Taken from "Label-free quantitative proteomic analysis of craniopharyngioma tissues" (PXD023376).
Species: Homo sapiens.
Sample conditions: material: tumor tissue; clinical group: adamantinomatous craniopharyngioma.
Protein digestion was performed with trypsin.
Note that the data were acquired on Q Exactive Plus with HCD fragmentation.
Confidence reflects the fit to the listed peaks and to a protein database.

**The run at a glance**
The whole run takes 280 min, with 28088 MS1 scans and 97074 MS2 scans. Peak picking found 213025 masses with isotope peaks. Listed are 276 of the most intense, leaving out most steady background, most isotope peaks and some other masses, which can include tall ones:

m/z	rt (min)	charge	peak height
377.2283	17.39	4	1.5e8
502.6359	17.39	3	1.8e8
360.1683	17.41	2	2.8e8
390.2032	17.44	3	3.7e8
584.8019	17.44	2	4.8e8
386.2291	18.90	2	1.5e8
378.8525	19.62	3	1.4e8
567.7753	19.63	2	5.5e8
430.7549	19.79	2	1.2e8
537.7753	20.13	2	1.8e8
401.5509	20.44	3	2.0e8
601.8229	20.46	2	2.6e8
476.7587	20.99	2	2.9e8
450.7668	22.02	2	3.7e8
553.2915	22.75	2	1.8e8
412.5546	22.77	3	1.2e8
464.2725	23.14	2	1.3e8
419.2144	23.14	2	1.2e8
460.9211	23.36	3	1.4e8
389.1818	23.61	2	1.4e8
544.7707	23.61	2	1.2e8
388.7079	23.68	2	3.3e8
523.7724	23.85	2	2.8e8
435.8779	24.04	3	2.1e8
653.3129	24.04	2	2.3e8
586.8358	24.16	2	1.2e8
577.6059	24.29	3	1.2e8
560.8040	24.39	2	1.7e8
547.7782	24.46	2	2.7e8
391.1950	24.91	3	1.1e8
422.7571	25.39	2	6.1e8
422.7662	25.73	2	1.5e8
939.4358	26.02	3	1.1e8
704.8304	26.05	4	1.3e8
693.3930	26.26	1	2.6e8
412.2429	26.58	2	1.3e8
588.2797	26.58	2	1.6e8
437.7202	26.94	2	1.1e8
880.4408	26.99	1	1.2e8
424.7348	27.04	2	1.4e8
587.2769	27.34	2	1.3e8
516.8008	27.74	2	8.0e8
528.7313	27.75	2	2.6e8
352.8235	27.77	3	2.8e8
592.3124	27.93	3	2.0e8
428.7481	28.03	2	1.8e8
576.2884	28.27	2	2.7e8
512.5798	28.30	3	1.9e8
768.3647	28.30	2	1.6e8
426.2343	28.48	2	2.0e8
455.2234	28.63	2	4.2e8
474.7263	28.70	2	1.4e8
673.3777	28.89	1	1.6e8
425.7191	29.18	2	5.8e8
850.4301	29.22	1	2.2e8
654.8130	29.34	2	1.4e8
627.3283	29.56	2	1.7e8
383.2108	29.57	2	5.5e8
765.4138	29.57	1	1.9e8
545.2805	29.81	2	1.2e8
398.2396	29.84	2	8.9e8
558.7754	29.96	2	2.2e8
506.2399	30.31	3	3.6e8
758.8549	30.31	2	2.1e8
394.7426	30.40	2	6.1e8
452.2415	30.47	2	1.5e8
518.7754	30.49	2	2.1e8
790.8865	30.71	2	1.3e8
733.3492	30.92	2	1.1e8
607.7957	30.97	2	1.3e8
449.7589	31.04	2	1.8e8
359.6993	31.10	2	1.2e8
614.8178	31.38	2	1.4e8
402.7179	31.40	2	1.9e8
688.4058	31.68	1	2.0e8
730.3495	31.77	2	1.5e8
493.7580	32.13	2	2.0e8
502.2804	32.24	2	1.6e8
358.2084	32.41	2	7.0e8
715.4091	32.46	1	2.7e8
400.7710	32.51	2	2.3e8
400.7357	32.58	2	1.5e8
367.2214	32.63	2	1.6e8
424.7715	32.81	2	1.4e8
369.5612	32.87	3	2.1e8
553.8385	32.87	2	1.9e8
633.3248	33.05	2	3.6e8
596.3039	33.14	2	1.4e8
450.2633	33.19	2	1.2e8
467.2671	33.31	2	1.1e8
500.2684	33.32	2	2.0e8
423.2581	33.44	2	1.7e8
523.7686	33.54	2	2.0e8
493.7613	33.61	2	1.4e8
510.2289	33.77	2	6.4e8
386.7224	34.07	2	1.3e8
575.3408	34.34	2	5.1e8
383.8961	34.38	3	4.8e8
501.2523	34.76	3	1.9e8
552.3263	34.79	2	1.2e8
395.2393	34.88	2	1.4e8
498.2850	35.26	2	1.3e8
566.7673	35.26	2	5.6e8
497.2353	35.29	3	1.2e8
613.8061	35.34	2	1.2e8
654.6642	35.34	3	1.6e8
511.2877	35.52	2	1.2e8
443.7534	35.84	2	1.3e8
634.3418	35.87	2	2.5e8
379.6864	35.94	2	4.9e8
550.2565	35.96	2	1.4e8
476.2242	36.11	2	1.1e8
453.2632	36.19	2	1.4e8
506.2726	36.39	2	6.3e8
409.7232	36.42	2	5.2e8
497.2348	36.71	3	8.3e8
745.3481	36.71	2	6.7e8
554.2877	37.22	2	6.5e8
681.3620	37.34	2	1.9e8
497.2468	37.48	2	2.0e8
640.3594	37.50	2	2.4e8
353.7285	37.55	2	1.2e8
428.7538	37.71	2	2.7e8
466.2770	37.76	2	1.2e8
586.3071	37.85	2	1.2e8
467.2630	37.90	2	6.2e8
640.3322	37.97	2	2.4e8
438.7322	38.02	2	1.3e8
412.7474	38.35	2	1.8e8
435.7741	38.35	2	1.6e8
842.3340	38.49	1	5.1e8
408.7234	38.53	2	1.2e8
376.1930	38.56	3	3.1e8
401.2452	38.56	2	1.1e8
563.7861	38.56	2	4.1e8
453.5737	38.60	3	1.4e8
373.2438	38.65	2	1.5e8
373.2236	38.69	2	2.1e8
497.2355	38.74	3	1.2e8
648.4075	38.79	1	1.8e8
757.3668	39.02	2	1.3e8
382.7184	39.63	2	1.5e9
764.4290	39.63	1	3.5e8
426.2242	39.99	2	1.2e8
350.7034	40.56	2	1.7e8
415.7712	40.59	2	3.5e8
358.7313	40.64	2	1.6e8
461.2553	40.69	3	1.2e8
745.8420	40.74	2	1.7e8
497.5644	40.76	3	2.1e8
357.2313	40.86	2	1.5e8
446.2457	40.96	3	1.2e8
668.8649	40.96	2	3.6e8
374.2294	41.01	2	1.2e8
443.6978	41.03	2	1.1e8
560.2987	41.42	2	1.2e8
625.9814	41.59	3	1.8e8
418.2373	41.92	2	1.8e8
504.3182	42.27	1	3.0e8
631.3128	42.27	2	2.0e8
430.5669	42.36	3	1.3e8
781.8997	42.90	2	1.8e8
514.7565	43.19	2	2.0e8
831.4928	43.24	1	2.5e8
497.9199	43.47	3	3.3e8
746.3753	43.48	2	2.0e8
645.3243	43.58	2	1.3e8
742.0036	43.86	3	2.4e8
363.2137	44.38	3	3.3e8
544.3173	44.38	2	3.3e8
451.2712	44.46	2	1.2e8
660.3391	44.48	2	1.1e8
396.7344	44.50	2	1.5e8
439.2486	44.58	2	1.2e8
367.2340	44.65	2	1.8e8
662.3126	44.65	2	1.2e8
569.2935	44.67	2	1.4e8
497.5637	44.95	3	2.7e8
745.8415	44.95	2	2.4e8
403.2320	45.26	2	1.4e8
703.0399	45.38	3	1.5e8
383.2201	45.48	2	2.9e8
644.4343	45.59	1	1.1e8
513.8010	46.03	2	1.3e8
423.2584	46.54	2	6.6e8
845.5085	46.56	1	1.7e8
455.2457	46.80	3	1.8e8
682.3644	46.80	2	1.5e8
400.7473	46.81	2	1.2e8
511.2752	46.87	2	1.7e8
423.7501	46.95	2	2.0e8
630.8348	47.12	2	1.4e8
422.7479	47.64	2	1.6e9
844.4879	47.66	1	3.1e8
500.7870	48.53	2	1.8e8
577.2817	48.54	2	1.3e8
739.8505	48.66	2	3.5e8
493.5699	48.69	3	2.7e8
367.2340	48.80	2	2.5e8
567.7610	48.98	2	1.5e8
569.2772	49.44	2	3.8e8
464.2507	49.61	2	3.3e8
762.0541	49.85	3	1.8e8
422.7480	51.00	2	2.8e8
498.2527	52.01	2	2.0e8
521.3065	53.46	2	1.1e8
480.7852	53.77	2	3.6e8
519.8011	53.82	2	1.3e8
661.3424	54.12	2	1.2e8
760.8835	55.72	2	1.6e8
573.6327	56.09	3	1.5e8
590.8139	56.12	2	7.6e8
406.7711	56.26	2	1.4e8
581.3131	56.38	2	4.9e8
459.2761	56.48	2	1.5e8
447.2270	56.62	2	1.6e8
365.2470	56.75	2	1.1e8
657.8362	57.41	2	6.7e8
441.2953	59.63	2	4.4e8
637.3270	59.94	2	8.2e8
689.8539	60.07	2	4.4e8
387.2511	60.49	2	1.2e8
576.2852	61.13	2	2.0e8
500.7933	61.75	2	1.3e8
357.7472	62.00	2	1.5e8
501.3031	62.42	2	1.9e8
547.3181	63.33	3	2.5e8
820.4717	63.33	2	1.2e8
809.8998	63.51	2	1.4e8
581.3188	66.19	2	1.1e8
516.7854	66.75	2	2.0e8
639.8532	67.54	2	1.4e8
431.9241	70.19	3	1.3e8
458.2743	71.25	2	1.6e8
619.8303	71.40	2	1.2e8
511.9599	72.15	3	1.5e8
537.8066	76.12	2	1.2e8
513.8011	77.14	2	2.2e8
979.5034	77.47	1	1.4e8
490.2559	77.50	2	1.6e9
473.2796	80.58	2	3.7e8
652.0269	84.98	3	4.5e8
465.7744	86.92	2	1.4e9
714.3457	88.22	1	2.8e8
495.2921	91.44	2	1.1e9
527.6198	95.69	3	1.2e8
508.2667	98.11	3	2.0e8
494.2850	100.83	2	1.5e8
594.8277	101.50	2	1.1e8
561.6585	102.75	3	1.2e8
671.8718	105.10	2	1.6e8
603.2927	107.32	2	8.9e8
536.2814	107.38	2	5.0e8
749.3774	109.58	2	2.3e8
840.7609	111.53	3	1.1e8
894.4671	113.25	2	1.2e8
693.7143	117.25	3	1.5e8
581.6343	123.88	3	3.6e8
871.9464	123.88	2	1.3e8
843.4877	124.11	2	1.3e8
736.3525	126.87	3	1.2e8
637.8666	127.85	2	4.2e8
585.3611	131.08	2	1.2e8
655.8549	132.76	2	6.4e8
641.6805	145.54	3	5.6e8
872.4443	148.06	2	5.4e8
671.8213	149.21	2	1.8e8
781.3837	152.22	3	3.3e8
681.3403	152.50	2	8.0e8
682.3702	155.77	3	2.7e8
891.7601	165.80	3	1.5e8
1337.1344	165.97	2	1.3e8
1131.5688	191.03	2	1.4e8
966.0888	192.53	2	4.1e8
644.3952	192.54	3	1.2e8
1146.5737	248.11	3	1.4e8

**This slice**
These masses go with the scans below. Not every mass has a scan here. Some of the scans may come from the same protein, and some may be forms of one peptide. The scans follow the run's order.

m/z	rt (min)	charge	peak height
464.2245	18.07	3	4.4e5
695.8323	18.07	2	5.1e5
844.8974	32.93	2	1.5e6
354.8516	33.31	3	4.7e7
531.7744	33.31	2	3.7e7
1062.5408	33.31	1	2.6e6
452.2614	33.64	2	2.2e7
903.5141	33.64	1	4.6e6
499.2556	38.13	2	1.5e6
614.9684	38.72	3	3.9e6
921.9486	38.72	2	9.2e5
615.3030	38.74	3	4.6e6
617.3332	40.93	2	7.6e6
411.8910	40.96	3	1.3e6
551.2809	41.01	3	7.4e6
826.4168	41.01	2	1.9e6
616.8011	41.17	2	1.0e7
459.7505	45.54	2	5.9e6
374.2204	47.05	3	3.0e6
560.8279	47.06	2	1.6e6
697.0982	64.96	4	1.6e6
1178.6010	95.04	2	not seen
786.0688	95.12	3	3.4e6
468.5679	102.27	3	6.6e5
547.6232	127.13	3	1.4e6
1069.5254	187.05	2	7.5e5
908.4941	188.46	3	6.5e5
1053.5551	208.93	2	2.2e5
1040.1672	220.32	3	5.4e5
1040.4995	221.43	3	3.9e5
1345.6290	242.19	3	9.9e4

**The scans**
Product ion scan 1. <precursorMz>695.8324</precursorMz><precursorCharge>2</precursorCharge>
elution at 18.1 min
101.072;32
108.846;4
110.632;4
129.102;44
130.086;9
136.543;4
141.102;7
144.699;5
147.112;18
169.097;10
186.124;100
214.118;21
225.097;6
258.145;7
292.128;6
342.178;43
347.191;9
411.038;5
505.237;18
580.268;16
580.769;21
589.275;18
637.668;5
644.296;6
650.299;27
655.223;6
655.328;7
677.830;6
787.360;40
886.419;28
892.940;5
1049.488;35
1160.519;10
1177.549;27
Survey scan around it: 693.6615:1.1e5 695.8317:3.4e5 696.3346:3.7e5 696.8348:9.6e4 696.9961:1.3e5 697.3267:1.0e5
Assignments: {"147.112": "y(1) +K", "347.191": "y(3) +AE", "650.299": "y(6) +SSE", "787.360": "y(7) +H", "886.419": "y(8) +V", "1049.488": "y(9) +Y", "1177.549": "y(10) +Q", "589.275": "y(10)++", "214.118": "b(2) +NV", "342.178": "b(3) +Q", "505.237": "b(4) +Y", "129.102": "y(1)-H2O", "130.086": "y(1)-NH3", "258.145": "y(2)-H2O", "1160.519": "y(10)-NH3", "580.268": "y(10)-H2O++", "580.769": "y(10)-NH3++", "186.124": "a(2)", "225.097": "internal-HS", "292.128": "internal-QY", "101.072": "immonium Q"}
Leading candidate: NVQYVHSSEAEK
ID confidence: firm, 99%

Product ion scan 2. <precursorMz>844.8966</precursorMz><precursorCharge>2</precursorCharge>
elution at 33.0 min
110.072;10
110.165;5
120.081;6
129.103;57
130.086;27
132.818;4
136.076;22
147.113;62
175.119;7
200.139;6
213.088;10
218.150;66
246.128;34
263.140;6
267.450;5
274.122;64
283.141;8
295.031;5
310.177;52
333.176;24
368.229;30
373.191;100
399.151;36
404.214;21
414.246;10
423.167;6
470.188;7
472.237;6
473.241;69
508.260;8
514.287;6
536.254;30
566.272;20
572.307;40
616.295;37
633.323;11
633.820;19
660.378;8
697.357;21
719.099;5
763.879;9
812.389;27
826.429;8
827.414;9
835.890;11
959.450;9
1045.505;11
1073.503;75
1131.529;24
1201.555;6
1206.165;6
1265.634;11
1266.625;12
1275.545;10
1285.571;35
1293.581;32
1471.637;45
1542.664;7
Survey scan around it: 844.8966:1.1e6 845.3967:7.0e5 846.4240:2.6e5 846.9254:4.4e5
Assignments: {"147.113": "y(1) +K", "218.150": "y(2) +A", "333.176": "y(3) +D", "404.214": "y(4) +A", "616.295": "y(6) +PD", "1275.545": "y(12)", "414.246": "b(4)", "697.357": "b(7) +PAN(deam)", "812.389": "b(8) +D", "959.450": "b(9) +F", "1073.503": "b(10) +N", "1285.571": "b(12) +PD", "1471.637": "b(14) +AD", "1542.664": "b(15) +A", "129.103": "y(1)-H2O", "130.086": "y(1)-NH3", "200.139": "y(2)-H2O", "1045.505": "a(10)", "835.890": "p-H2O++", "399.151": "internal-PAN(deam)D", "470.188": "internal-PDADA", "120.081": "immonium F"}
Leading candidate: GTVRPAN(deam)DFNPDADAK
ID confidence: good, 95%

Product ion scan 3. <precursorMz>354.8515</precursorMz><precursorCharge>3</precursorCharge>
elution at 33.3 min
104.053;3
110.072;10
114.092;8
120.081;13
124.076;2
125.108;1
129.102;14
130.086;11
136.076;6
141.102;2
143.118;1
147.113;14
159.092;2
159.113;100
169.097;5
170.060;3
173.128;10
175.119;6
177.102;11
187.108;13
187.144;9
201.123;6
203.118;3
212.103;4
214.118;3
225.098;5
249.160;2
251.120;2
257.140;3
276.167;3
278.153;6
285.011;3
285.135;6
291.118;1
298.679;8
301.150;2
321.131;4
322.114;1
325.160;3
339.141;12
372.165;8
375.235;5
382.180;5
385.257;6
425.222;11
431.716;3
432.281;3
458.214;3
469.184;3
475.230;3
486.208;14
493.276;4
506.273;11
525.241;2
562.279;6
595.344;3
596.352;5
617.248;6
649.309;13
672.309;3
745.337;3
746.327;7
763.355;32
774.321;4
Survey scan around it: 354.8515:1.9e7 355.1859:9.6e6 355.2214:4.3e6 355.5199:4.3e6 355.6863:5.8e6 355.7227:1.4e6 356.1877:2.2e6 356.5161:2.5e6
Assignments: {"147.113": "y(1) +K", "278.153": "y(2) +M", "425.222": "y(3) +F", "562.279": "y(4) +H", "649.309": "y(5) +S", "325.160": "y(5)++", "763.355": "y(6) +N", "382.180": "y(6)++", "431.716": "y(7)++ +V", "475.230": "y(8)++ +S", "201.123": "b(2) +LS", "129.102": "y(1)-H2O", "130.086": "y(1)-NH3", "745.337": "y(6)-H2O", "746.327": "y(6)-NH3", "173.128": "a(2)", "301.150": "internal-SVN", "321.131": "internal-NSH-H2O", "339.141": "internal-NSH", "372.165": "internal-SHF", "486.208": "internal-NSHF", "104.053": "immonium M", "110.072": "immonium H", "120.081": "immonium F"}
Leading candidate: LSVNSHFMK
ID confidence: firm, 99%

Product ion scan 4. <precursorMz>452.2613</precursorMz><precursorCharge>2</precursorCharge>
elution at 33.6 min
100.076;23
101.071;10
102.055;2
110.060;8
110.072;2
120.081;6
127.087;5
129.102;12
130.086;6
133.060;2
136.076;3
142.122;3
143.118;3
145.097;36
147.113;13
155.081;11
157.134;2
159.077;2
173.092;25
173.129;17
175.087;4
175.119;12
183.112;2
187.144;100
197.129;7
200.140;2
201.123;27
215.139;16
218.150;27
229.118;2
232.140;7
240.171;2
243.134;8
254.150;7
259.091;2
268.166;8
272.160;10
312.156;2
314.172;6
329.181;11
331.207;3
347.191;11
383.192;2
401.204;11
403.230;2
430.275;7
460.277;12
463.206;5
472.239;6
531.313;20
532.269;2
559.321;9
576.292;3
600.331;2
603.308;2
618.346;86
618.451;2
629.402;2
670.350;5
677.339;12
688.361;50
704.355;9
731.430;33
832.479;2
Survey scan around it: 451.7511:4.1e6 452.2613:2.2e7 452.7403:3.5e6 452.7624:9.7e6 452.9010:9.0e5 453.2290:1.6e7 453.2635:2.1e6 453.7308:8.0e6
Assignments: {"147.113": "y(1) +K", "218.150": "y(2) +A", "347.191": "y(3) +E", "460.277": "y(4) +L", "531.313": "y(5) +A", "618.346": "y(6) +S", "731.430": "y(7) +I", "832.479": "y(8) +T", "173.092": "b(2) +AT", "129.102": "y(1)-H2O", "130.086": "y(1)-NH3", "200.140": "y(2)-H2O", "201.123": "y(2)-NH3", "329.181": "y(3)-H2O", "600.331": "y(6)-H2O", "155.081": "b(2)-H2O", "268.166": "b(3)-H2O", "145.097": "a(2)", "159.077": "internal-SA", "243.134": "internal-LE", "254.150": "internal-ISA-H2O", "272.160": "internal-ISA", "314.172": "internal-ALE", "401.204": "internal-SALE", "102.055": "immonium E"}
Leading candidate: ATISALEAK
ID confidence: firm, 99%
Probably co-isolated: TIEEVVGR [z=2] - y(1) 175.119, b(2) 215.139, y(2) 232.140, y(3) 331.207, y(4) 430.275, y(5) 559.321, y(6) 688.361

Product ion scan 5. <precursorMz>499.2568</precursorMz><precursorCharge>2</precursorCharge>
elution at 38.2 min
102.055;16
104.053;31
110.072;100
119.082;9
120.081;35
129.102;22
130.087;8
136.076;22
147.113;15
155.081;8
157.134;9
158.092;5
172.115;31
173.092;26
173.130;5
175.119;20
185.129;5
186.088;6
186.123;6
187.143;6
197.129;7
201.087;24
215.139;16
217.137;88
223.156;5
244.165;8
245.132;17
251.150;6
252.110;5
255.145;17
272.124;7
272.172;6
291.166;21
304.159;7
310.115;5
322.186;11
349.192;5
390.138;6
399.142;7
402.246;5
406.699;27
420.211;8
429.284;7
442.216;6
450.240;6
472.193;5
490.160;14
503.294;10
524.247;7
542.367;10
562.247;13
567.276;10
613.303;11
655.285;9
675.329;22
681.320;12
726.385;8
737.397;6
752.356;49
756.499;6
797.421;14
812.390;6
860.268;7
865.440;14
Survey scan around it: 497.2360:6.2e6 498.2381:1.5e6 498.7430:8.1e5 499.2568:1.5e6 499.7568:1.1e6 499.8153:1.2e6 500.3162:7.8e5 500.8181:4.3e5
Assignments: {"147.113": "y(1) +K", "349.192": "y(3) +AM", "450.240": "y(4) +T", "613.303": "y(5) +Y", "726.385": "y(6) +L", "797.421": "y(7) +A", "201.087": "b(2) +AE", "272.124": "b(3) +A", "129.102": "y(1)-H2O", "130.087": "y(1)-NH3", "173.092": "a(2)", "102.055": "immonium E", "104.053": "immonium M", "136.076": "immonium Y"}
Leading candidate: AEALYTAMK
ID confidence: good, 95%

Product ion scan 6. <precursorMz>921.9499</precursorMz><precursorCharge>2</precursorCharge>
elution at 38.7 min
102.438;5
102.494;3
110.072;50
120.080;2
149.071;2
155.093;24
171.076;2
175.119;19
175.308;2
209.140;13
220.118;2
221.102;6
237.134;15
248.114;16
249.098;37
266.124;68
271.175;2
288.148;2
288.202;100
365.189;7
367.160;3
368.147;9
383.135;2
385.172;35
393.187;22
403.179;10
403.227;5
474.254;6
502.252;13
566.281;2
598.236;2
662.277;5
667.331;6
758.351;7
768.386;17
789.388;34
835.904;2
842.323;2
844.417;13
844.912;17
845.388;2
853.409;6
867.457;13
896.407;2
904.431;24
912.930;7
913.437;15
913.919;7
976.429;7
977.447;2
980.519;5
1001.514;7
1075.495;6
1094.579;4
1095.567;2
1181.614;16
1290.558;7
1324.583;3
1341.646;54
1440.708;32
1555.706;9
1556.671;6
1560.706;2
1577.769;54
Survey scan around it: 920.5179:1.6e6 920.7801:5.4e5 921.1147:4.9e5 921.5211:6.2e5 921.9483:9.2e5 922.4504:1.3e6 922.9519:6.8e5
Assignments: {"175.119": "y(1) +R", "288.202": "y(2) +L", "403.227": "y(3) +D", "667.331": "y(5) +TY", "768.386": "y(6) +T", "867.457": "y(7) +V", "1094.579": "y(9) +NL", "1181.614": "y(10) +S", "1341.646": "y(11) +C(cam)", "1440.708": "y(12) +V", "1577.769": "y(13) +H", "789.388": "y(13)++", "853.409": "y(14)++ +Q", "266.124": "b(2) +HQ", "403.179": "b(3) +H", "502.252": "b(4) +V", "662.277": "b(5) +C(cam)", "976.429": "b(8) +SNL", "1075.495": "b(9) +V", "1555.706": "b(13)", "271.175": "y(2)-NH3", "844.417": "y(14)-H2O++", "844.912": "y(14)-NH3++", "248.114": "b(2)-H2O", "249.098": "b(2)-NH3", "385.172": "b(3)-H2O", "474.254": "a(4)", "912.930": "p-H2O++", "913.437": "p-NH3++", "209.140": "internal-HV-CO", "237.134": "internal-HV", "365.189": "internal-QHV", "110.072": "immonium H"}
Leading candidate: HQHVC(cam)SNLVTTYDLR
ID confidence: firm, 99%

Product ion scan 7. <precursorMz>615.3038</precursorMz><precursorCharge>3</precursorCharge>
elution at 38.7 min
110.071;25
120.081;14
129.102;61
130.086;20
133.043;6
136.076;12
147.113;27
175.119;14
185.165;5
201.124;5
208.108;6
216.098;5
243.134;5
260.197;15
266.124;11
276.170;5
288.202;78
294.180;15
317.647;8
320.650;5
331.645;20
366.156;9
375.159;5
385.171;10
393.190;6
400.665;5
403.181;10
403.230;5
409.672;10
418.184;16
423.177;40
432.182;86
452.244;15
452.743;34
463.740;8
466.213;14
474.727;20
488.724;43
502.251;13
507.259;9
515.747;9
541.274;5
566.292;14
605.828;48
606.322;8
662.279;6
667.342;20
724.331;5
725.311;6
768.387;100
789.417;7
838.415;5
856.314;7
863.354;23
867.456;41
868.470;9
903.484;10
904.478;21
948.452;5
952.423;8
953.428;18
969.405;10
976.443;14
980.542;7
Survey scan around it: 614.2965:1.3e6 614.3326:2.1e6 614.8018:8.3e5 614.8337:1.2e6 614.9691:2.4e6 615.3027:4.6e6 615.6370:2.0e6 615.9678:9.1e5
Assignments: {"175.119": "y(1) +R", "288.202": "y(2) +L", "403.230": "y(3) +D", "566.292": "y(4) +Y", "667.342": "y(5) +T", "768.387": "y(6) +T", "867.456": "y(7) +V", "980.542": "y(8) +L", "266.124": "b(2) +HQ", "403.181": "b(3) +H", "502.251": "b(4) +V", "662.279": "b(5) +C(cam)", "331.645": "b(5)++", "375.159": "b(6)++ +S", "863.354": "b(7) +N", "432.182": "b(7)++", "976.443": "b(8) +L", "488.724": "b(8)++", "385.171": "b(3)-H2O", "366.156": "b(6)-H2O++", "423.177": "b(7)-H2O++", "948.452": "a(8)", "201.124": "internal-VT", "110.071": "immonium H", "133.043": "immonium C(cam)", "136.076": "immonium Y"}
Leading candidate: HQHVC(cam)SNLVTTYDLR with an M+1 precursor
ID confidence: firm, 99%

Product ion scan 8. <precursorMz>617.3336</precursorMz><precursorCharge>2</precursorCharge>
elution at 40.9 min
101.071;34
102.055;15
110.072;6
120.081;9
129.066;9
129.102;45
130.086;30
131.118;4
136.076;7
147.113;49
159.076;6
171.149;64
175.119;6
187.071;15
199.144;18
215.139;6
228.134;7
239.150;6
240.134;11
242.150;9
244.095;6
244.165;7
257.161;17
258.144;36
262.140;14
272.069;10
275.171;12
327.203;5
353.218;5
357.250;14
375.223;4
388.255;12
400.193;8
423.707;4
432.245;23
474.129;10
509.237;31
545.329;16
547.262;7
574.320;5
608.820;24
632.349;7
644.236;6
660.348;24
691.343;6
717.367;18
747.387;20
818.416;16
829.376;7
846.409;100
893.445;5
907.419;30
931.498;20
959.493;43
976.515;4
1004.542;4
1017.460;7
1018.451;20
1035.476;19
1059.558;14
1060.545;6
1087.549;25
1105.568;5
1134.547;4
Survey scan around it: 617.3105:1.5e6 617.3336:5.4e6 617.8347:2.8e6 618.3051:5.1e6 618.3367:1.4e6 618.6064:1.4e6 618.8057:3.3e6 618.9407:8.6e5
Assignments: {"147.113": "y(1) +K", "275.171": "y(2) +Q", "388.255": "y(3) +L", "574.320": "y(5) +GE", "400.193": "b(3) +RNE", "547.262": "b(4) +F", "660.348": "b(5) +L", "717.367": "b(6) +G", "846.409": "b(7) +E", "423.707": "b(7)++", "959.493": "b(8) +L", "1087.549": "b(9) +Q", "129.102": "y(1)-H2O", "130.086": "y(1)-NH3", "257.161": "y(2)-H2O", "258.144": "y(2)-NH3", "829.376": "b(7)-NH3", "632.349": "a(5)", "818.416": "a(7)", "931.498": "a(8)", "1059.558": "a(9)", "608.820": "p-NH3++", "159.076": "internal-GE-CO", "187.071": "internal-GE", "242.150": "internal-LQ", "101.071": "immonium Q", "102.055": "immonium E", "120.081": "immonium F"}
Leading candidate: RNEFLGELQK
ID confidence: firm, 99%
Probably co-isolated: VVQC(cam)SDLGLDK [z=2] - b(2) 199.144, y(2) 262.140, b(3) 327.203, y(3) 375.223, y(4) 432.245, y(5) 545.329, y(7) 747.387, y(8) 907.419, y(9) 1035.476, y(10) 1134.547

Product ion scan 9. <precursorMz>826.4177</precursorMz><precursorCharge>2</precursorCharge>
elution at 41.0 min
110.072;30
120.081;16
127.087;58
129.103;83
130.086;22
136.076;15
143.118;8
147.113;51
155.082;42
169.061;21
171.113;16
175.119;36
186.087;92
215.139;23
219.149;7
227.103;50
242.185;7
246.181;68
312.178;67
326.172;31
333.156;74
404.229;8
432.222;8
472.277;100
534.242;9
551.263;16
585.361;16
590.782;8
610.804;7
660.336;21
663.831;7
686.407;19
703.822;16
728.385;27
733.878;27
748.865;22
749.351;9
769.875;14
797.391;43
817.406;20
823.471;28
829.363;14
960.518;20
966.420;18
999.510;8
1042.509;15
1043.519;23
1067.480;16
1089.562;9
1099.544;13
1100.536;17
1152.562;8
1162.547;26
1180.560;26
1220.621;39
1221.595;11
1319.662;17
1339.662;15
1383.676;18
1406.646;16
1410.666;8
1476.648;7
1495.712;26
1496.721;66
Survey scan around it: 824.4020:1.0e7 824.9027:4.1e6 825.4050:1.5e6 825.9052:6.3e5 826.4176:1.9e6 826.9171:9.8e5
Assignments: {"147.113": "y(1) +K", "246.181": "y(2) +V", "472.277": "y(4) +PE", "585.361": "y(5) +L", "686.407": "y(6) +T", "823.471": "y(7) +H", "960.518": "y(8) +H", "1089.562": "y(9) +E", "1220.621": "y(10) +M", "610.804": "y(10)++", "1319.662": "y(11) +V", "660.336": "y(11)++", "733.878": "y(12)++ +F", "186.087": "b(2) +GQ", "333.156": "b(3) +F", "432.222": "b(4) +V", "829.363": "b(7) +MEH", "966.420": "b(8) +H", "1067.480": "b(9) +T", "534.242": "b(9)++", "1180.560": "b(10) +L", "590.782": "b(10)++", "1406.646": "b(12) +PE", "703.822": "b(12)++", "129.103": "y(1)-H2O", "130.086": "y(1)-NH3", "169.061": "b(2)-NH3", "1162.547": "b(10)-H2O", "404.229": "a(4)", "1152.562": "a(10)", "817.406": "p-H2O++", "215.139": "internal-TL", "227.103": "internal-PE", "326.172": "internal-PEV", "110.072": "immonium H", "120.081": "immonium F"}
Leading candidate: GQFVMEHHTLPEVK
ID confidence: firm, 99%

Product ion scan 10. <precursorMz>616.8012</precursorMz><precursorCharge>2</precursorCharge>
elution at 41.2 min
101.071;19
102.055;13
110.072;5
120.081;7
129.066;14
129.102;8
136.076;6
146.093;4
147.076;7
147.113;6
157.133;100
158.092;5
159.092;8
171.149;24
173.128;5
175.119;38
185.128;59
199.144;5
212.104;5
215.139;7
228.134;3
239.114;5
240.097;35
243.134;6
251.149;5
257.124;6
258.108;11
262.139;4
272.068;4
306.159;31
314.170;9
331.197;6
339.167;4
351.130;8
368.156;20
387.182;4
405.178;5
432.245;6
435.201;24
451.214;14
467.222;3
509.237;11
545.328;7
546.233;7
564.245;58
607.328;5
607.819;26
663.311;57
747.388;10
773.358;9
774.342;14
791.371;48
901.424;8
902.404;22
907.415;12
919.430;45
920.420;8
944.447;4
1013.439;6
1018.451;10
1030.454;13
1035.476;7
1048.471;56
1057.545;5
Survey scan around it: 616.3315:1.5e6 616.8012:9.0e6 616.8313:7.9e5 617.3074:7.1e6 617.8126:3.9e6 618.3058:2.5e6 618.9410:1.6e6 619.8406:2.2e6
Assignments: {"175.119": "y(1) +R", "306.159": "y(2) +M", "435.201": "y(3) +E", "564.245": "y(4) +E", "663.311": "y(5) +V", "791.371": "y(6) +Q", "919.430": "y(7) +Q", "1048.471": "y(8) +E", "185.128": "b(2) +AL", "314.170": "b(3) +E", "158.092": "y(1)-NH3", "546.233": "y(4)-H2O", "773.358": "y(6)-H2O", "774.342": "y(6)-NH3", "387.182": "y(6)-H2O++", "901.424": "y(7)-H2O", "902.404": "y(7)-NH3", "451.214": "y(7)-H2O++", "1030.454": "y(8)-H2O", "157.133": "a(2)", "215.139": "internal-LE-CO", "228.134": "internal-QV", "240.097": "internal-EQ-H2O", "243.134": "internal-LE", "257.124": "internal-QQ", "258.108": "internal-EQ", "101.071": "immonium Q", "102.055": "immonium E"}
Leading candidate: ALEQQVEEMR
ID confidence: firm, 99%
Probably co-isolated: VVQC(cam)SDLGLDK [z=2] - y(1) 147.113, b(2) 199.144, y(2) 262.139, y(4) 432.245, y(5) 545.328, y(7) 747.388, y(8) 907.415, y(9) 1035.476

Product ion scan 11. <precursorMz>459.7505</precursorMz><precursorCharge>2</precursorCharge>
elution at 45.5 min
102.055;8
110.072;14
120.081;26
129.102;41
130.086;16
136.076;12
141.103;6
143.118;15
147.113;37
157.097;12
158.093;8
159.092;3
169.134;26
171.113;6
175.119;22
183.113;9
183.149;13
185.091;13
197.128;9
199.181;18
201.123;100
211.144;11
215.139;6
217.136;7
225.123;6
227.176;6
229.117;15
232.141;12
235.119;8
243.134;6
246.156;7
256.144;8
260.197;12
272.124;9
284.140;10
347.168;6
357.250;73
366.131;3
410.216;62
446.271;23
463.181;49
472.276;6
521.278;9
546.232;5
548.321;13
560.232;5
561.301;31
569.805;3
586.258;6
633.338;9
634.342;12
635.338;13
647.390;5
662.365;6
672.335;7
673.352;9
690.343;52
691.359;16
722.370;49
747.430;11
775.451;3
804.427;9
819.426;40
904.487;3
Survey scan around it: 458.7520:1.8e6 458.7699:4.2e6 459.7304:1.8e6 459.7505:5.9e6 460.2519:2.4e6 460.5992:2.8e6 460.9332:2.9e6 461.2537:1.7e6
Assignments: {"147.113": "y(1) +K", "260.197": "y(2) +L", "357.250": "y(3) +P", "472.276": "y(4) +D", "635.338": "y(5) +Y", "722.370": "y(6) +S", "819.426": "y(7) +P", "410.216": "y(7)++", "197.128": "b(2) +VP", "129.102": "y(1)-H2O", "130.086": "y(1)-NH3", "169.134": "a(2)", "366.131": "internal-SYD", "463.181": "internal-PSYD", "560.232": "internal-PSYDP", "136.076": "immonium Y"}
Leading candidate: VPSYDPLK
ID confidence: firm, 99%

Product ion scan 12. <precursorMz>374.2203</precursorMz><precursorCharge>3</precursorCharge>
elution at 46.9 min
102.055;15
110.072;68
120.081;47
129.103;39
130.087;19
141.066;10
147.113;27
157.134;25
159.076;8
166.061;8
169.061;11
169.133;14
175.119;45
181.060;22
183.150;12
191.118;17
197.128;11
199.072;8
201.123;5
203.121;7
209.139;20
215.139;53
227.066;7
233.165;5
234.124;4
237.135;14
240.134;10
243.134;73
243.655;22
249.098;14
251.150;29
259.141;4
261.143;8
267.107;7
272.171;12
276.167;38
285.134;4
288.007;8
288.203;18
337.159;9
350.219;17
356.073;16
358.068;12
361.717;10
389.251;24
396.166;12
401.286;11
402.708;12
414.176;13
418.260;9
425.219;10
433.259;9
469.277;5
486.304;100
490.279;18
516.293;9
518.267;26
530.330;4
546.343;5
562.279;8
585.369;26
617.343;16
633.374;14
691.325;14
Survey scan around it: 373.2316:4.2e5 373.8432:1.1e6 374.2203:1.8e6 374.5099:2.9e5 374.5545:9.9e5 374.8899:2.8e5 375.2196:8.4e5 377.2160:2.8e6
Assignments: {"175.119": "y(1) +R", "276.167": "y(2) +T", "389.251": "y(3) +I", "486.304": "y(4) +P", "243.655": "y(4)++", "585.369": "y(5) +V", "361.717": "y(6)++ +H", "418.260": "y(7)++ +L", "259.141": "y(2)-NH3", "469.277": "y(4)-NH3", "169.061": "b(2)-H2O", "518.267": "b(5)-H2O", "617.343": "b(6)-H2O", "102.055": "a(1)", "159.076": "a(2)", "350.219": "internal-VLH", "110.072": "immonium H"}
Leading candidate: EGVLHVPITR
ID confidence: firm, 99%

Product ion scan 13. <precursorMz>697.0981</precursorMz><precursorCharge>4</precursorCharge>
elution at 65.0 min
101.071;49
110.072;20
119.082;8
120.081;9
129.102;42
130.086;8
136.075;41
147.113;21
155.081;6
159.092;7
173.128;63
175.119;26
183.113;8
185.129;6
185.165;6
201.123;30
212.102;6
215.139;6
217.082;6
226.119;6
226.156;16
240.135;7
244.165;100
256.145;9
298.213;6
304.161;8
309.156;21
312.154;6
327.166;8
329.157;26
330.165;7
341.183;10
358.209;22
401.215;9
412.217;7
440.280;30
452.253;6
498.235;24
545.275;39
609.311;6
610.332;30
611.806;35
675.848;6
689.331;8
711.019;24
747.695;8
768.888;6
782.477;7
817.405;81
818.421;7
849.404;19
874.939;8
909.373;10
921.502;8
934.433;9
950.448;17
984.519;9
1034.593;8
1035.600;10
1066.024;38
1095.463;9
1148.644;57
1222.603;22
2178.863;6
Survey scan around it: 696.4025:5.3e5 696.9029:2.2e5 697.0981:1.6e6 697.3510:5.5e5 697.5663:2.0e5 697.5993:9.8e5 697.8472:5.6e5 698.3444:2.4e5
Assignments: {"175.119": "y(1) +R", "304.161": "y(2) +E", "401.215": "y(3) +P", "609.311": "y(5) +HA", "1222.603": "y(11)", "611.806": "y(11)++", "675.848": "y(12)++ +K", "768.888": "y(14)++ +GE", "817.405": "y(15)++ +P", "545.275": "y(15)+++", "1066.024": "y(19)++", "711.019": "y(19)+++", "201.123": "b(2) +TV", "183.113": "b(2)-H2O", "312.154": "b(3)-NH3", "173.128": "a(2)", "309.156": "internal-QPT-H2O", "327.166": "internal-QPT", "412.217": "internal-PGEK", "498.235": "internal-PWVD", "101.071": "immonium Q", "110.072": "immonium H", "159.092": "immonium W"}
Leading candidate: TVQPTQPWVDPGEKPLAC(cam)TAHAPER
ID confidence: good, 90%

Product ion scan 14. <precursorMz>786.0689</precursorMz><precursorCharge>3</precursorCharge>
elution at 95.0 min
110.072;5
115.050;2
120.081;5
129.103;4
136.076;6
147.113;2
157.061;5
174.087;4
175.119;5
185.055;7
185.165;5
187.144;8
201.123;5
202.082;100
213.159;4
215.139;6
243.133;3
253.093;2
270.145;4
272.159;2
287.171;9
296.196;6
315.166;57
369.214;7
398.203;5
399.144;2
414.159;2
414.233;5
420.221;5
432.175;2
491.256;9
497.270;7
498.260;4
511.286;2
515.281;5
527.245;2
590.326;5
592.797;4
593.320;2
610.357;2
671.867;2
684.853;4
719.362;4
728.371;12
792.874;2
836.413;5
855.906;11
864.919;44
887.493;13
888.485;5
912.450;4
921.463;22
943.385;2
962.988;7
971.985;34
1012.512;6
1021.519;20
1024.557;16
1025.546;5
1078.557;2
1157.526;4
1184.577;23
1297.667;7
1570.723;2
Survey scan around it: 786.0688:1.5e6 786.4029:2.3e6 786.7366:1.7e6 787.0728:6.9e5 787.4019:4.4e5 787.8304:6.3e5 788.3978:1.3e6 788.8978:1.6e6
Assignments: {"175.119": "y(1) +R", "420.221": "y(4) +GTS", "491.256": "y(5) +A", "590.326": "y(6) +V", "887.493": "y(9) +TPV", "1024.557": "y(10) +H", "1184.577": "y(11) +C(cam)", "592.797": "y(11)++", "1297.667": "y(12) +I", "684.853": "y(13)++ +A", "728.371": "y(14)++ +S", "836.413": "y(16)++ +TD", "864.919": "y(17)++ +G", "921.463": "y(18)++ +I", "971.985": "y(19)++ +T", "1021.519": "y(20)++ +V", "202.082": "b(2) +SN", "315.166": "b(3) +I", "414.233": "b(4) +V", "515.281": "b(5) +T", "719.362": "y(14)-H2O++", "855.906": "y(17)-H2O++", "912.450": "y(18)-H2O++", "962.988": "y(19)-H2O++", "1012.512": "y(20)-H2O++", "185.055": "b(2)-NH3", "497.270": "b(5)-H2O", "498.260": "b(5)-NH3", "610.357": "b(6)-H2O", "174.087": "a(2)", "287.171": "a(3)", "185.165": "internal-IV-CO", "187.144": "internal-TI-CO", "201.123": "internal-VT", "213.159": "internal-IV", "215.139": "internal-TI", "272.159": "internal-TIG", "296.196": "internal-PVV", "399.144": "internal-C(cam)HT", "110.072": "immonium H"}
Leading candidate: SNIVTIGTDSAIC(cam)HTPVVAGTSR
ID confidence: firm, 99%

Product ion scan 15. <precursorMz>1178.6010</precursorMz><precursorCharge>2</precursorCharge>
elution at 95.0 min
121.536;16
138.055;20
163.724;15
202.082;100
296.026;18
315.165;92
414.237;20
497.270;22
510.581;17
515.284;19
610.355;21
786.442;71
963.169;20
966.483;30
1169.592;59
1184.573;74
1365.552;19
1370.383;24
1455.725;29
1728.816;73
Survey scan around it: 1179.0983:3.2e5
Same neutral mass as scan 14, at another charge and at about the same time. Recurring here: that scan's b(2), b(3), b(4), b(5) and y(11).
Assignments: {"1184.573": "y(11)", "1455.725": "y(14) +SAI", "1728.816": "y(17) +GTD", "202.082": "b(2) +SN", "315.165": "b(3) +I", "414.237": "b(4) +V", "515.284": "b(5) +T", "786.442": "b(8) +IGT", "497.270": "b(5)-H2O", "610.355": "b(6)-H2O", "1169.592": "p-H2O++"}
Leading candidate: SNIVTIGTDSAIC(cam)HTPVVAGTSR
ID confidence: good, 90%

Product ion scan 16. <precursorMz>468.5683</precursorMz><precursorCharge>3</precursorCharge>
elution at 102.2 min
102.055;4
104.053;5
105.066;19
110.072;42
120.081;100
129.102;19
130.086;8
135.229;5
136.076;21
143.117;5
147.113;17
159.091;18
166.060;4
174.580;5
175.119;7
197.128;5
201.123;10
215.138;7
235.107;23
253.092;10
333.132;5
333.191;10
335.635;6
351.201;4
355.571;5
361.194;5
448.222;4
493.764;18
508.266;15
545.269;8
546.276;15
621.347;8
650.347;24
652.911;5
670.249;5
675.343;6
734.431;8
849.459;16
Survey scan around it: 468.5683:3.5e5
Assignments: {"175.119": "y(1) +R", "361.194": "y(2) +W", "508.266": "y(3) +F", "621.347": "y(4) +I", "734.431": "y(5) +L", "849.459": "y(6) +D", "493.764": "y(7)++ +H", "670.249": "b(6)", "335.635": "b(6)++", "253.092": "internal-HD", "110.072": "immonium H", "120.081": "immonium F", "159.091": "immonium W"}
Leading candidate: SC(cam)AVHDLIFWR
ID confidence: firm, 99%

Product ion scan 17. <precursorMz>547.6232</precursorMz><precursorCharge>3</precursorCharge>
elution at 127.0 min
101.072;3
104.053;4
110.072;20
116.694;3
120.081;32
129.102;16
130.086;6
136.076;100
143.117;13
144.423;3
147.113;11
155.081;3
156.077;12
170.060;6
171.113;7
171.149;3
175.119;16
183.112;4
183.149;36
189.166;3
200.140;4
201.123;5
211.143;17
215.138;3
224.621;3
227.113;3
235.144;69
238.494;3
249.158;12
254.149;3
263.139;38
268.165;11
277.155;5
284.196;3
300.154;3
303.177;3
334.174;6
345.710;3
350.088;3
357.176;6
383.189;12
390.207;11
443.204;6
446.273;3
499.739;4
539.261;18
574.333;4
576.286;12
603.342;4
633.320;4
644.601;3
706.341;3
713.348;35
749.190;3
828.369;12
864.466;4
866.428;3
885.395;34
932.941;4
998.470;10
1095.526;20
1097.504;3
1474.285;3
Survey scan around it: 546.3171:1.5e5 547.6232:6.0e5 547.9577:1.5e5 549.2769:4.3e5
Assignments: {"175.119": "y(1) +R", "303.177": "y(3) +GA", "390.207": "y(4) +S", "576.286": "y(5) +W", "713.348": "y(6) +H", "357.176": "y(6)++", "828.369": "y(7) +N(deam)", "885.395": "y(8) +G", "443.204": "y(8)++", "998.470": "y(9) +L", "499.739": "y(9)++", "1095.526": "y(10) +P", "633.320": "y(12)++ +GL", "263.139": "b(2) +VY", "539.261": "y(10)-H2O++", "235.144": "a(2)", "143.117": "internal-LG-CO", "171.113": "internal-LG", "183.149": "internal-LP-CO", "211.143": "internal-LP", "249.158": "internal-YL-CO", "268.165": "internal-GLP", "277.155": "internal-YL", "284.196": "internal-LGL", "334.174": "internal-YLG", "383.189": "internal-PLGN(deam)", "110.072": "immonium H", "136.076": "immonium Y"}
Leading candidate: VYLGLPLGN(deam)HWSGAR
ID confidence: firm, 99%

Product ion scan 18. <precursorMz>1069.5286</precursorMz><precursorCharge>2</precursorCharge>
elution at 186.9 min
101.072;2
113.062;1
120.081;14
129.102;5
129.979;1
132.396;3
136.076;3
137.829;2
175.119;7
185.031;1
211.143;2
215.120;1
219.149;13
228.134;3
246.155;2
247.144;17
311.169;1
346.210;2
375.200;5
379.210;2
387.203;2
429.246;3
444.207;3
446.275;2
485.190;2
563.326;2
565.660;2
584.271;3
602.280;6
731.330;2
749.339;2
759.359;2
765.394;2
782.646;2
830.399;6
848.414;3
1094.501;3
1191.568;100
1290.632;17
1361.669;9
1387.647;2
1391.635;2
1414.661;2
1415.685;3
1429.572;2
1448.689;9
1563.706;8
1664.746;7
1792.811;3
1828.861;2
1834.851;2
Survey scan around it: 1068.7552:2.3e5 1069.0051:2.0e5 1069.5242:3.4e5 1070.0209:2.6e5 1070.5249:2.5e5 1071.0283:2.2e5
Assignments: {"175.119": "y(1) +R", "246.155": "y(2) +A", "1094.501": "y(9)", "1191.568": "y(10) +P", "1290.632": "y(11) +V", "1361.669": "y(12) +A", "1448.689": "y(13) +S", "1563.706": "y(14) +D", "1792.811": "y(17) +GAT", "247.144": "b(2) +VF", "346.210": "b(3) +V", "848.414": "b(9)", "759.359": "b(8)-H2O", "830.399": "b(9)-H2O", "219.149": "a(2)", "228.134": "internal-VGA", "375.200": "internal-FVGA", "120.081": "immonium F"}
Leading candidate: VFVGATDSAVPC(cam)AMMLELAR
ID confidence: firm, 99%

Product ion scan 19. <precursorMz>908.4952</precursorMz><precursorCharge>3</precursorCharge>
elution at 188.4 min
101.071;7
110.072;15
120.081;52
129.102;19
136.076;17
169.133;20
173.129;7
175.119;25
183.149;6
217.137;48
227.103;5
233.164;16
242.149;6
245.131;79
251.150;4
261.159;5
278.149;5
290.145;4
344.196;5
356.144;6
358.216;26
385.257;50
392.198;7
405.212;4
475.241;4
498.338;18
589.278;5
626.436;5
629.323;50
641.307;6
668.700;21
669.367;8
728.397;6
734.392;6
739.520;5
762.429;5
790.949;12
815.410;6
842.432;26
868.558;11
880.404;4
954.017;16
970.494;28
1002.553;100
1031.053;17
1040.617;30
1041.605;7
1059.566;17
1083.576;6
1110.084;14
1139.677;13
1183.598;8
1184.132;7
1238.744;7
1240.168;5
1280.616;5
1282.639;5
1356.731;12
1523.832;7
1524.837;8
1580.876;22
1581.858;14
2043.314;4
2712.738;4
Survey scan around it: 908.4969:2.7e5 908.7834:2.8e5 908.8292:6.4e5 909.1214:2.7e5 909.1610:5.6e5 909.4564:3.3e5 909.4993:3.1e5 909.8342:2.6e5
Assignments: {"175.119": "y(1) +R", "385.257": "y(3) +PI", "498.338": "y(4) +I", "626.436": "y(5) +K", "739.520": "y(6) +L", "868.558": "y(7) +E", "1040.617": "y(9) +GD", "1139.677": "y(10) +V", "1238.744": "y(11) +V", "1523.832": "y(14) +PGM", "762.429": "y(14)++", "1580.876": "y(15) +G", "790.949": "y(15)++", "954.017": "y(18)++ +PTQ", "1002.553": "y(19)++ +P", "1031.053": "y(20)++ +G", "1059.566": "y(21)++ +G", "1110.084": "y(22)++ +T", "1240.168": "y(24)++ +LF", "245.131": "b(2) +IM", "358.216": "b(3) +L", "1183.598": "b(12)-NH3", "1280.616": "b(13)-NH3", "217.137": "a(2)", "233.164": "internal-LF-CO", "261.159": "internal-LF", "392.198": "internal-MLF", "101.071": "immonium Q", "120.081": "immonium F", "1524.837": "y(14) M+1"}
Leading candidate: IMLFTGGPPTQGPGMVVGDELKIPIR
ID confidence: firm, 99%

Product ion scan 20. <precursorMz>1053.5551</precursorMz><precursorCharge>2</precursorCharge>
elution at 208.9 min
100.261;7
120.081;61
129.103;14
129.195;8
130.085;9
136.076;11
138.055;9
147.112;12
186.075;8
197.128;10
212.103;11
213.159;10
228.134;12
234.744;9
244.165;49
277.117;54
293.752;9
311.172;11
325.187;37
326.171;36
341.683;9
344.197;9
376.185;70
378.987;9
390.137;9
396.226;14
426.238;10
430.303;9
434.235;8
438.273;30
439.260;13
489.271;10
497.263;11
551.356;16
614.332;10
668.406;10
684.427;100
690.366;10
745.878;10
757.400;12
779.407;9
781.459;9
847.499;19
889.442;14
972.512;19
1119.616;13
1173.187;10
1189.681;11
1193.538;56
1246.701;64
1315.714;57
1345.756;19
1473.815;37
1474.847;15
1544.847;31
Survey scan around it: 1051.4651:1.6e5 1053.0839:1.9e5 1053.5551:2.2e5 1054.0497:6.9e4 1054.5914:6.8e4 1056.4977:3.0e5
Assignments: {"147.112": "y(1) +K", "430.303": "y(4) +VAL", "972.512": "y(9)", "1315.714": "y(12) +PVF", "277.117": "b(2) +FE", "376.185": "b(3) +V", "489.271": "b(4) +L", "129.103": "y(1)-H2O", "130.085": "y(1)-NH3", "344.197": "internal-PVF", "120.081": "immonium F"}
Leading candidate: FEVLVSDPVFPC(cam)GDIVALK with an M+1 precursor
ID confidence: good, 85%
Other candidates: something else - speculative, 15%

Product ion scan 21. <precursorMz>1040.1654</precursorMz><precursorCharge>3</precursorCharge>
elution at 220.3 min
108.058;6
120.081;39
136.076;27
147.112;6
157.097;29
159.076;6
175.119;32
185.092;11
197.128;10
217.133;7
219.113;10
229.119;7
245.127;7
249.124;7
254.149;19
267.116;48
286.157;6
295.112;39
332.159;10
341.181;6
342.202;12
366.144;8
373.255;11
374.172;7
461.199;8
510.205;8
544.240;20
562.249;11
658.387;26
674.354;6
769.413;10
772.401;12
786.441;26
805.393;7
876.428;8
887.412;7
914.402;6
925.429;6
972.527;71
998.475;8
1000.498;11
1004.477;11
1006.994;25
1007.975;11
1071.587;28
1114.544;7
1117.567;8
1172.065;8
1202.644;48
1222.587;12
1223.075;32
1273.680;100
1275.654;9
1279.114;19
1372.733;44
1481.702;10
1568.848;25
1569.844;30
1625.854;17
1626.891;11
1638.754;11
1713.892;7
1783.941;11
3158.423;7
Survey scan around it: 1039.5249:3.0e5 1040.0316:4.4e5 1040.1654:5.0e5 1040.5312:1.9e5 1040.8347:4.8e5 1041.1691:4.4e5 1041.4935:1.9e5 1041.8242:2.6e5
Assignments: {"175.119": "y(1) +R", "772.401": "y(6)", "887.412": "y(7) +D", "1000.498": "y(8) +L", "1481.702": "y(12)", "1006.994": "y(17)++", "1114.544": "y(19)++ +NT", "1172.065": "y(20)++ +D", "1222.587": "y(21)++ +T", "1279.114": "y(22)++ +I", "185.092": "b(2) +SP", "332.159": "b(3) +F", "461.199": "b(4) +E", "562.249": "b(5) +T", "245.127": "y(2)-NH3", "876.428": "y(15)-NH3++", "998.475": "y(17)-NH3++", "544.240": "b(5)-H2O", "157.097": "a(2)", "374.172": "internal-PFE", "120.081": "immonium F", "136.076": "immonium Y"}
Leading candidate: SPFETITDNTPFTSVNHMVLDSIYFSR
ID confidence: firm, 99%

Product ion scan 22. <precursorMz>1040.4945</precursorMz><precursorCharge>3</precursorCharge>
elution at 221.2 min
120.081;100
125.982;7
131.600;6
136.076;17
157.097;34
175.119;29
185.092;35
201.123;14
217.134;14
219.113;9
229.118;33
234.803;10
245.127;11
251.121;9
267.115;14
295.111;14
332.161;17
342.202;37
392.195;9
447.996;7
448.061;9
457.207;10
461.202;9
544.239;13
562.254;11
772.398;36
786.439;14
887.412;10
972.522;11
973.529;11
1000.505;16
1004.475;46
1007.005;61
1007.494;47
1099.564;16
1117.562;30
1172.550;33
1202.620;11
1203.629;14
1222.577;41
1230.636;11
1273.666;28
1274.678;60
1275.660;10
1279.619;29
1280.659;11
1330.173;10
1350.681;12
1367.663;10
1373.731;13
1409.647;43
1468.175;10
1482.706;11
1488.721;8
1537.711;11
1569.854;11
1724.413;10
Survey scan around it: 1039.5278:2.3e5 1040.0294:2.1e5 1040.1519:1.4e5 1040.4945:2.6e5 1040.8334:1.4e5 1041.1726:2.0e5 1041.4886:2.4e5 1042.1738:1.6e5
Compared with scan 21, this peptide measures about 0.99 Da heavier. The peaks in common include that scan's b(2), b(3), b(4), b(5), y(1), y(6), y(7) and y(8). Moved by the same mass, divided by the ion's charge: scan 21's y(12) to 1482.706, y(17)++ to 1007.494, y(20)++ to 1172.550, y(22)++ to 1279.619.
Assignments: {"175.119": "y(1) +R", "772.398": "y(6)", "887.412": "y(7) +D", "1000.505": "y(8) +L", "1099.564": "y(9) +V", "1230.636": "y(10) +M", "1367.663": "y(11) +H", "1482.706": "y(12) +N(deam)", "1007.494": "y(17)++", "1172.550": "y(20)++ +DNT", "1279.619": "y(22)++ +IT", "1468.175": "y(25)++ +FET", "185.092": "b(2) +SP", "332.161": "b(3) +F", "461.202": "b(4) +E", "562.254": "b(5) +T", "245.127": "y(2)-NH3", "392.195": "y(3)-NH3", "544.239": "b(5)-H2O", "157.097": "a(2)", "201.123": "internal-SI", "229.118": "internal-LD", "120.081": "immonium F", "136.076": "immonium Y"}
Leading candidate: SPFETITDNTPFTSVN(deam)HMVLDSIYFSR
ID confidence: good, 90%
Other candidates: SPFETITDN(deam)TPFTSVNHMVLDSIYFSR - speculative, 5%

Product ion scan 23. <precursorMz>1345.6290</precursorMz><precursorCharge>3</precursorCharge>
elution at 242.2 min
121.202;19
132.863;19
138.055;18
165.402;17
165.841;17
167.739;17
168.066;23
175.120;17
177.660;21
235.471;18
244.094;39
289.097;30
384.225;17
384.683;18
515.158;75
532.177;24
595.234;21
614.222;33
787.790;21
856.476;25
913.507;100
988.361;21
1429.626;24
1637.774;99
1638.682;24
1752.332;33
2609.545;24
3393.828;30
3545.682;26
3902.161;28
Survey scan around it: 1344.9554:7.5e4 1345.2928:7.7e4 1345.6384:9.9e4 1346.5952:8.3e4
Assignments: nothing assigned
Leading candidate: no confident match

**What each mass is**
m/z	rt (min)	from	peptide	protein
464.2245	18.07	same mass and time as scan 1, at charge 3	NVQYVHSSEAEK	FRAS1
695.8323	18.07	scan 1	NVQYVHSSEAEK	FRAS1
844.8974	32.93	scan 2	GTVRPAN(deam)DFNPDADAK	ANXA6
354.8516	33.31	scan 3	LSVNSHFMK	NDUFAB1
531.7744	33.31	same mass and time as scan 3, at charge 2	LSVNSHFMK	NDUFAB1
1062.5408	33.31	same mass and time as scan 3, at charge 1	LSVNSHFMK	NDUFAB1
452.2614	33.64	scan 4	ATISALEAK	MYH10
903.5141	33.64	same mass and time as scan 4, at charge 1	ATISALEAK	MYH10
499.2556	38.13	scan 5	AEALYTAMK	ANXA6
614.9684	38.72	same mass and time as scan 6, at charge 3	HQHVC(cam)SNLVTTYDLR	FRAS1
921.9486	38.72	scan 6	HQHVC(cam)SNLVTTYDLR	FRAS1
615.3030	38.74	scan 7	HQHVC(cam)SNLVTTYDLR with an M+1 precursor	FRAS1
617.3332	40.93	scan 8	RNEFLGELQK	SEPTIN11 (or a close relative)
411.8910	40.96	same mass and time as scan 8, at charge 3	RNEFLGELQK	SEPTIN11 (or a close relative)
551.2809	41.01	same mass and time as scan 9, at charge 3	GQFVMEHHTLPEVK	FRAS1
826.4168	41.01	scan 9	GQFVMEHHTLPEVK	FRAS1
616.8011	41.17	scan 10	ALEQQVEEMR	MYH10
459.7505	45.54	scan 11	VPSYDPLK	NT5E
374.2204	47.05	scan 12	EGVLHVPITR	FRAS1
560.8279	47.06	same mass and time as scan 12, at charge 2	EGVLHVPITR	FRAS1
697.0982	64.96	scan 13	TVQPTQPWVDPGEKPLAC(cam)TAHAPER	FRAS1
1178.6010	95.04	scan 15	SNIVTIGTDSAIC(cam)HTPVVAGTSR	FRAS1
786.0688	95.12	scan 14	SNIVTIGTDSAIC(cam)HTPVVAGTSR	FRAS1
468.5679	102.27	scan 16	SC(cam)AVHDLIFWR	a variant or close relative of RTN3
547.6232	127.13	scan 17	VYLGLPLGN(deam)HWSGAR	FRAS1
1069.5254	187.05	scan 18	VFVGATDSAVPC(cam)AMMLELAR	QPCT
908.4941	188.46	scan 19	IMLFTGGPPTQGPGMVVGDELKIPIR	SEC23B
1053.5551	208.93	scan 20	FEVLVSDPVFPC(cam)GDIVALK with an M+1 precursor	UGT2A1
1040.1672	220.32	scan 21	SPFETITDNTPFTSVNHMVLDSIYFSR	FRAS1
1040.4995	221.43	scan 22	SPFETITDNTPFTSVN(deam)HMVLDSIYFSR (site uncertain)	FRAS1
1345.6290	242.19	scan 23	unlabelled	-

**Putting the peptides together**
- Scans 1, 6, 7, 9, 12, 13, 14, 15, 17, 21 and 22: 8 peptides of Extracellular matrix organizing protein FRAS1 (FRAS1, Q86XX4). These scans cover residues 2270-2281, 2930-2939, 3004-3018, 3239-3265, 3288-3310, 3370-3384, 3546-3559 and 3614-3638 of its 4008 residues.
- Scans 2 and 5: 2 peptides of Annexin A6 (ANXA6, P08133). These scans cover residues 26-34 and 355-370 of its 673 residues.
- Scans 4 and 10: 2 peptides of Myosin-10 (MYH10, P35580). These scans cover residues 1536-1545 and 1814-1822 of its 1976 residues.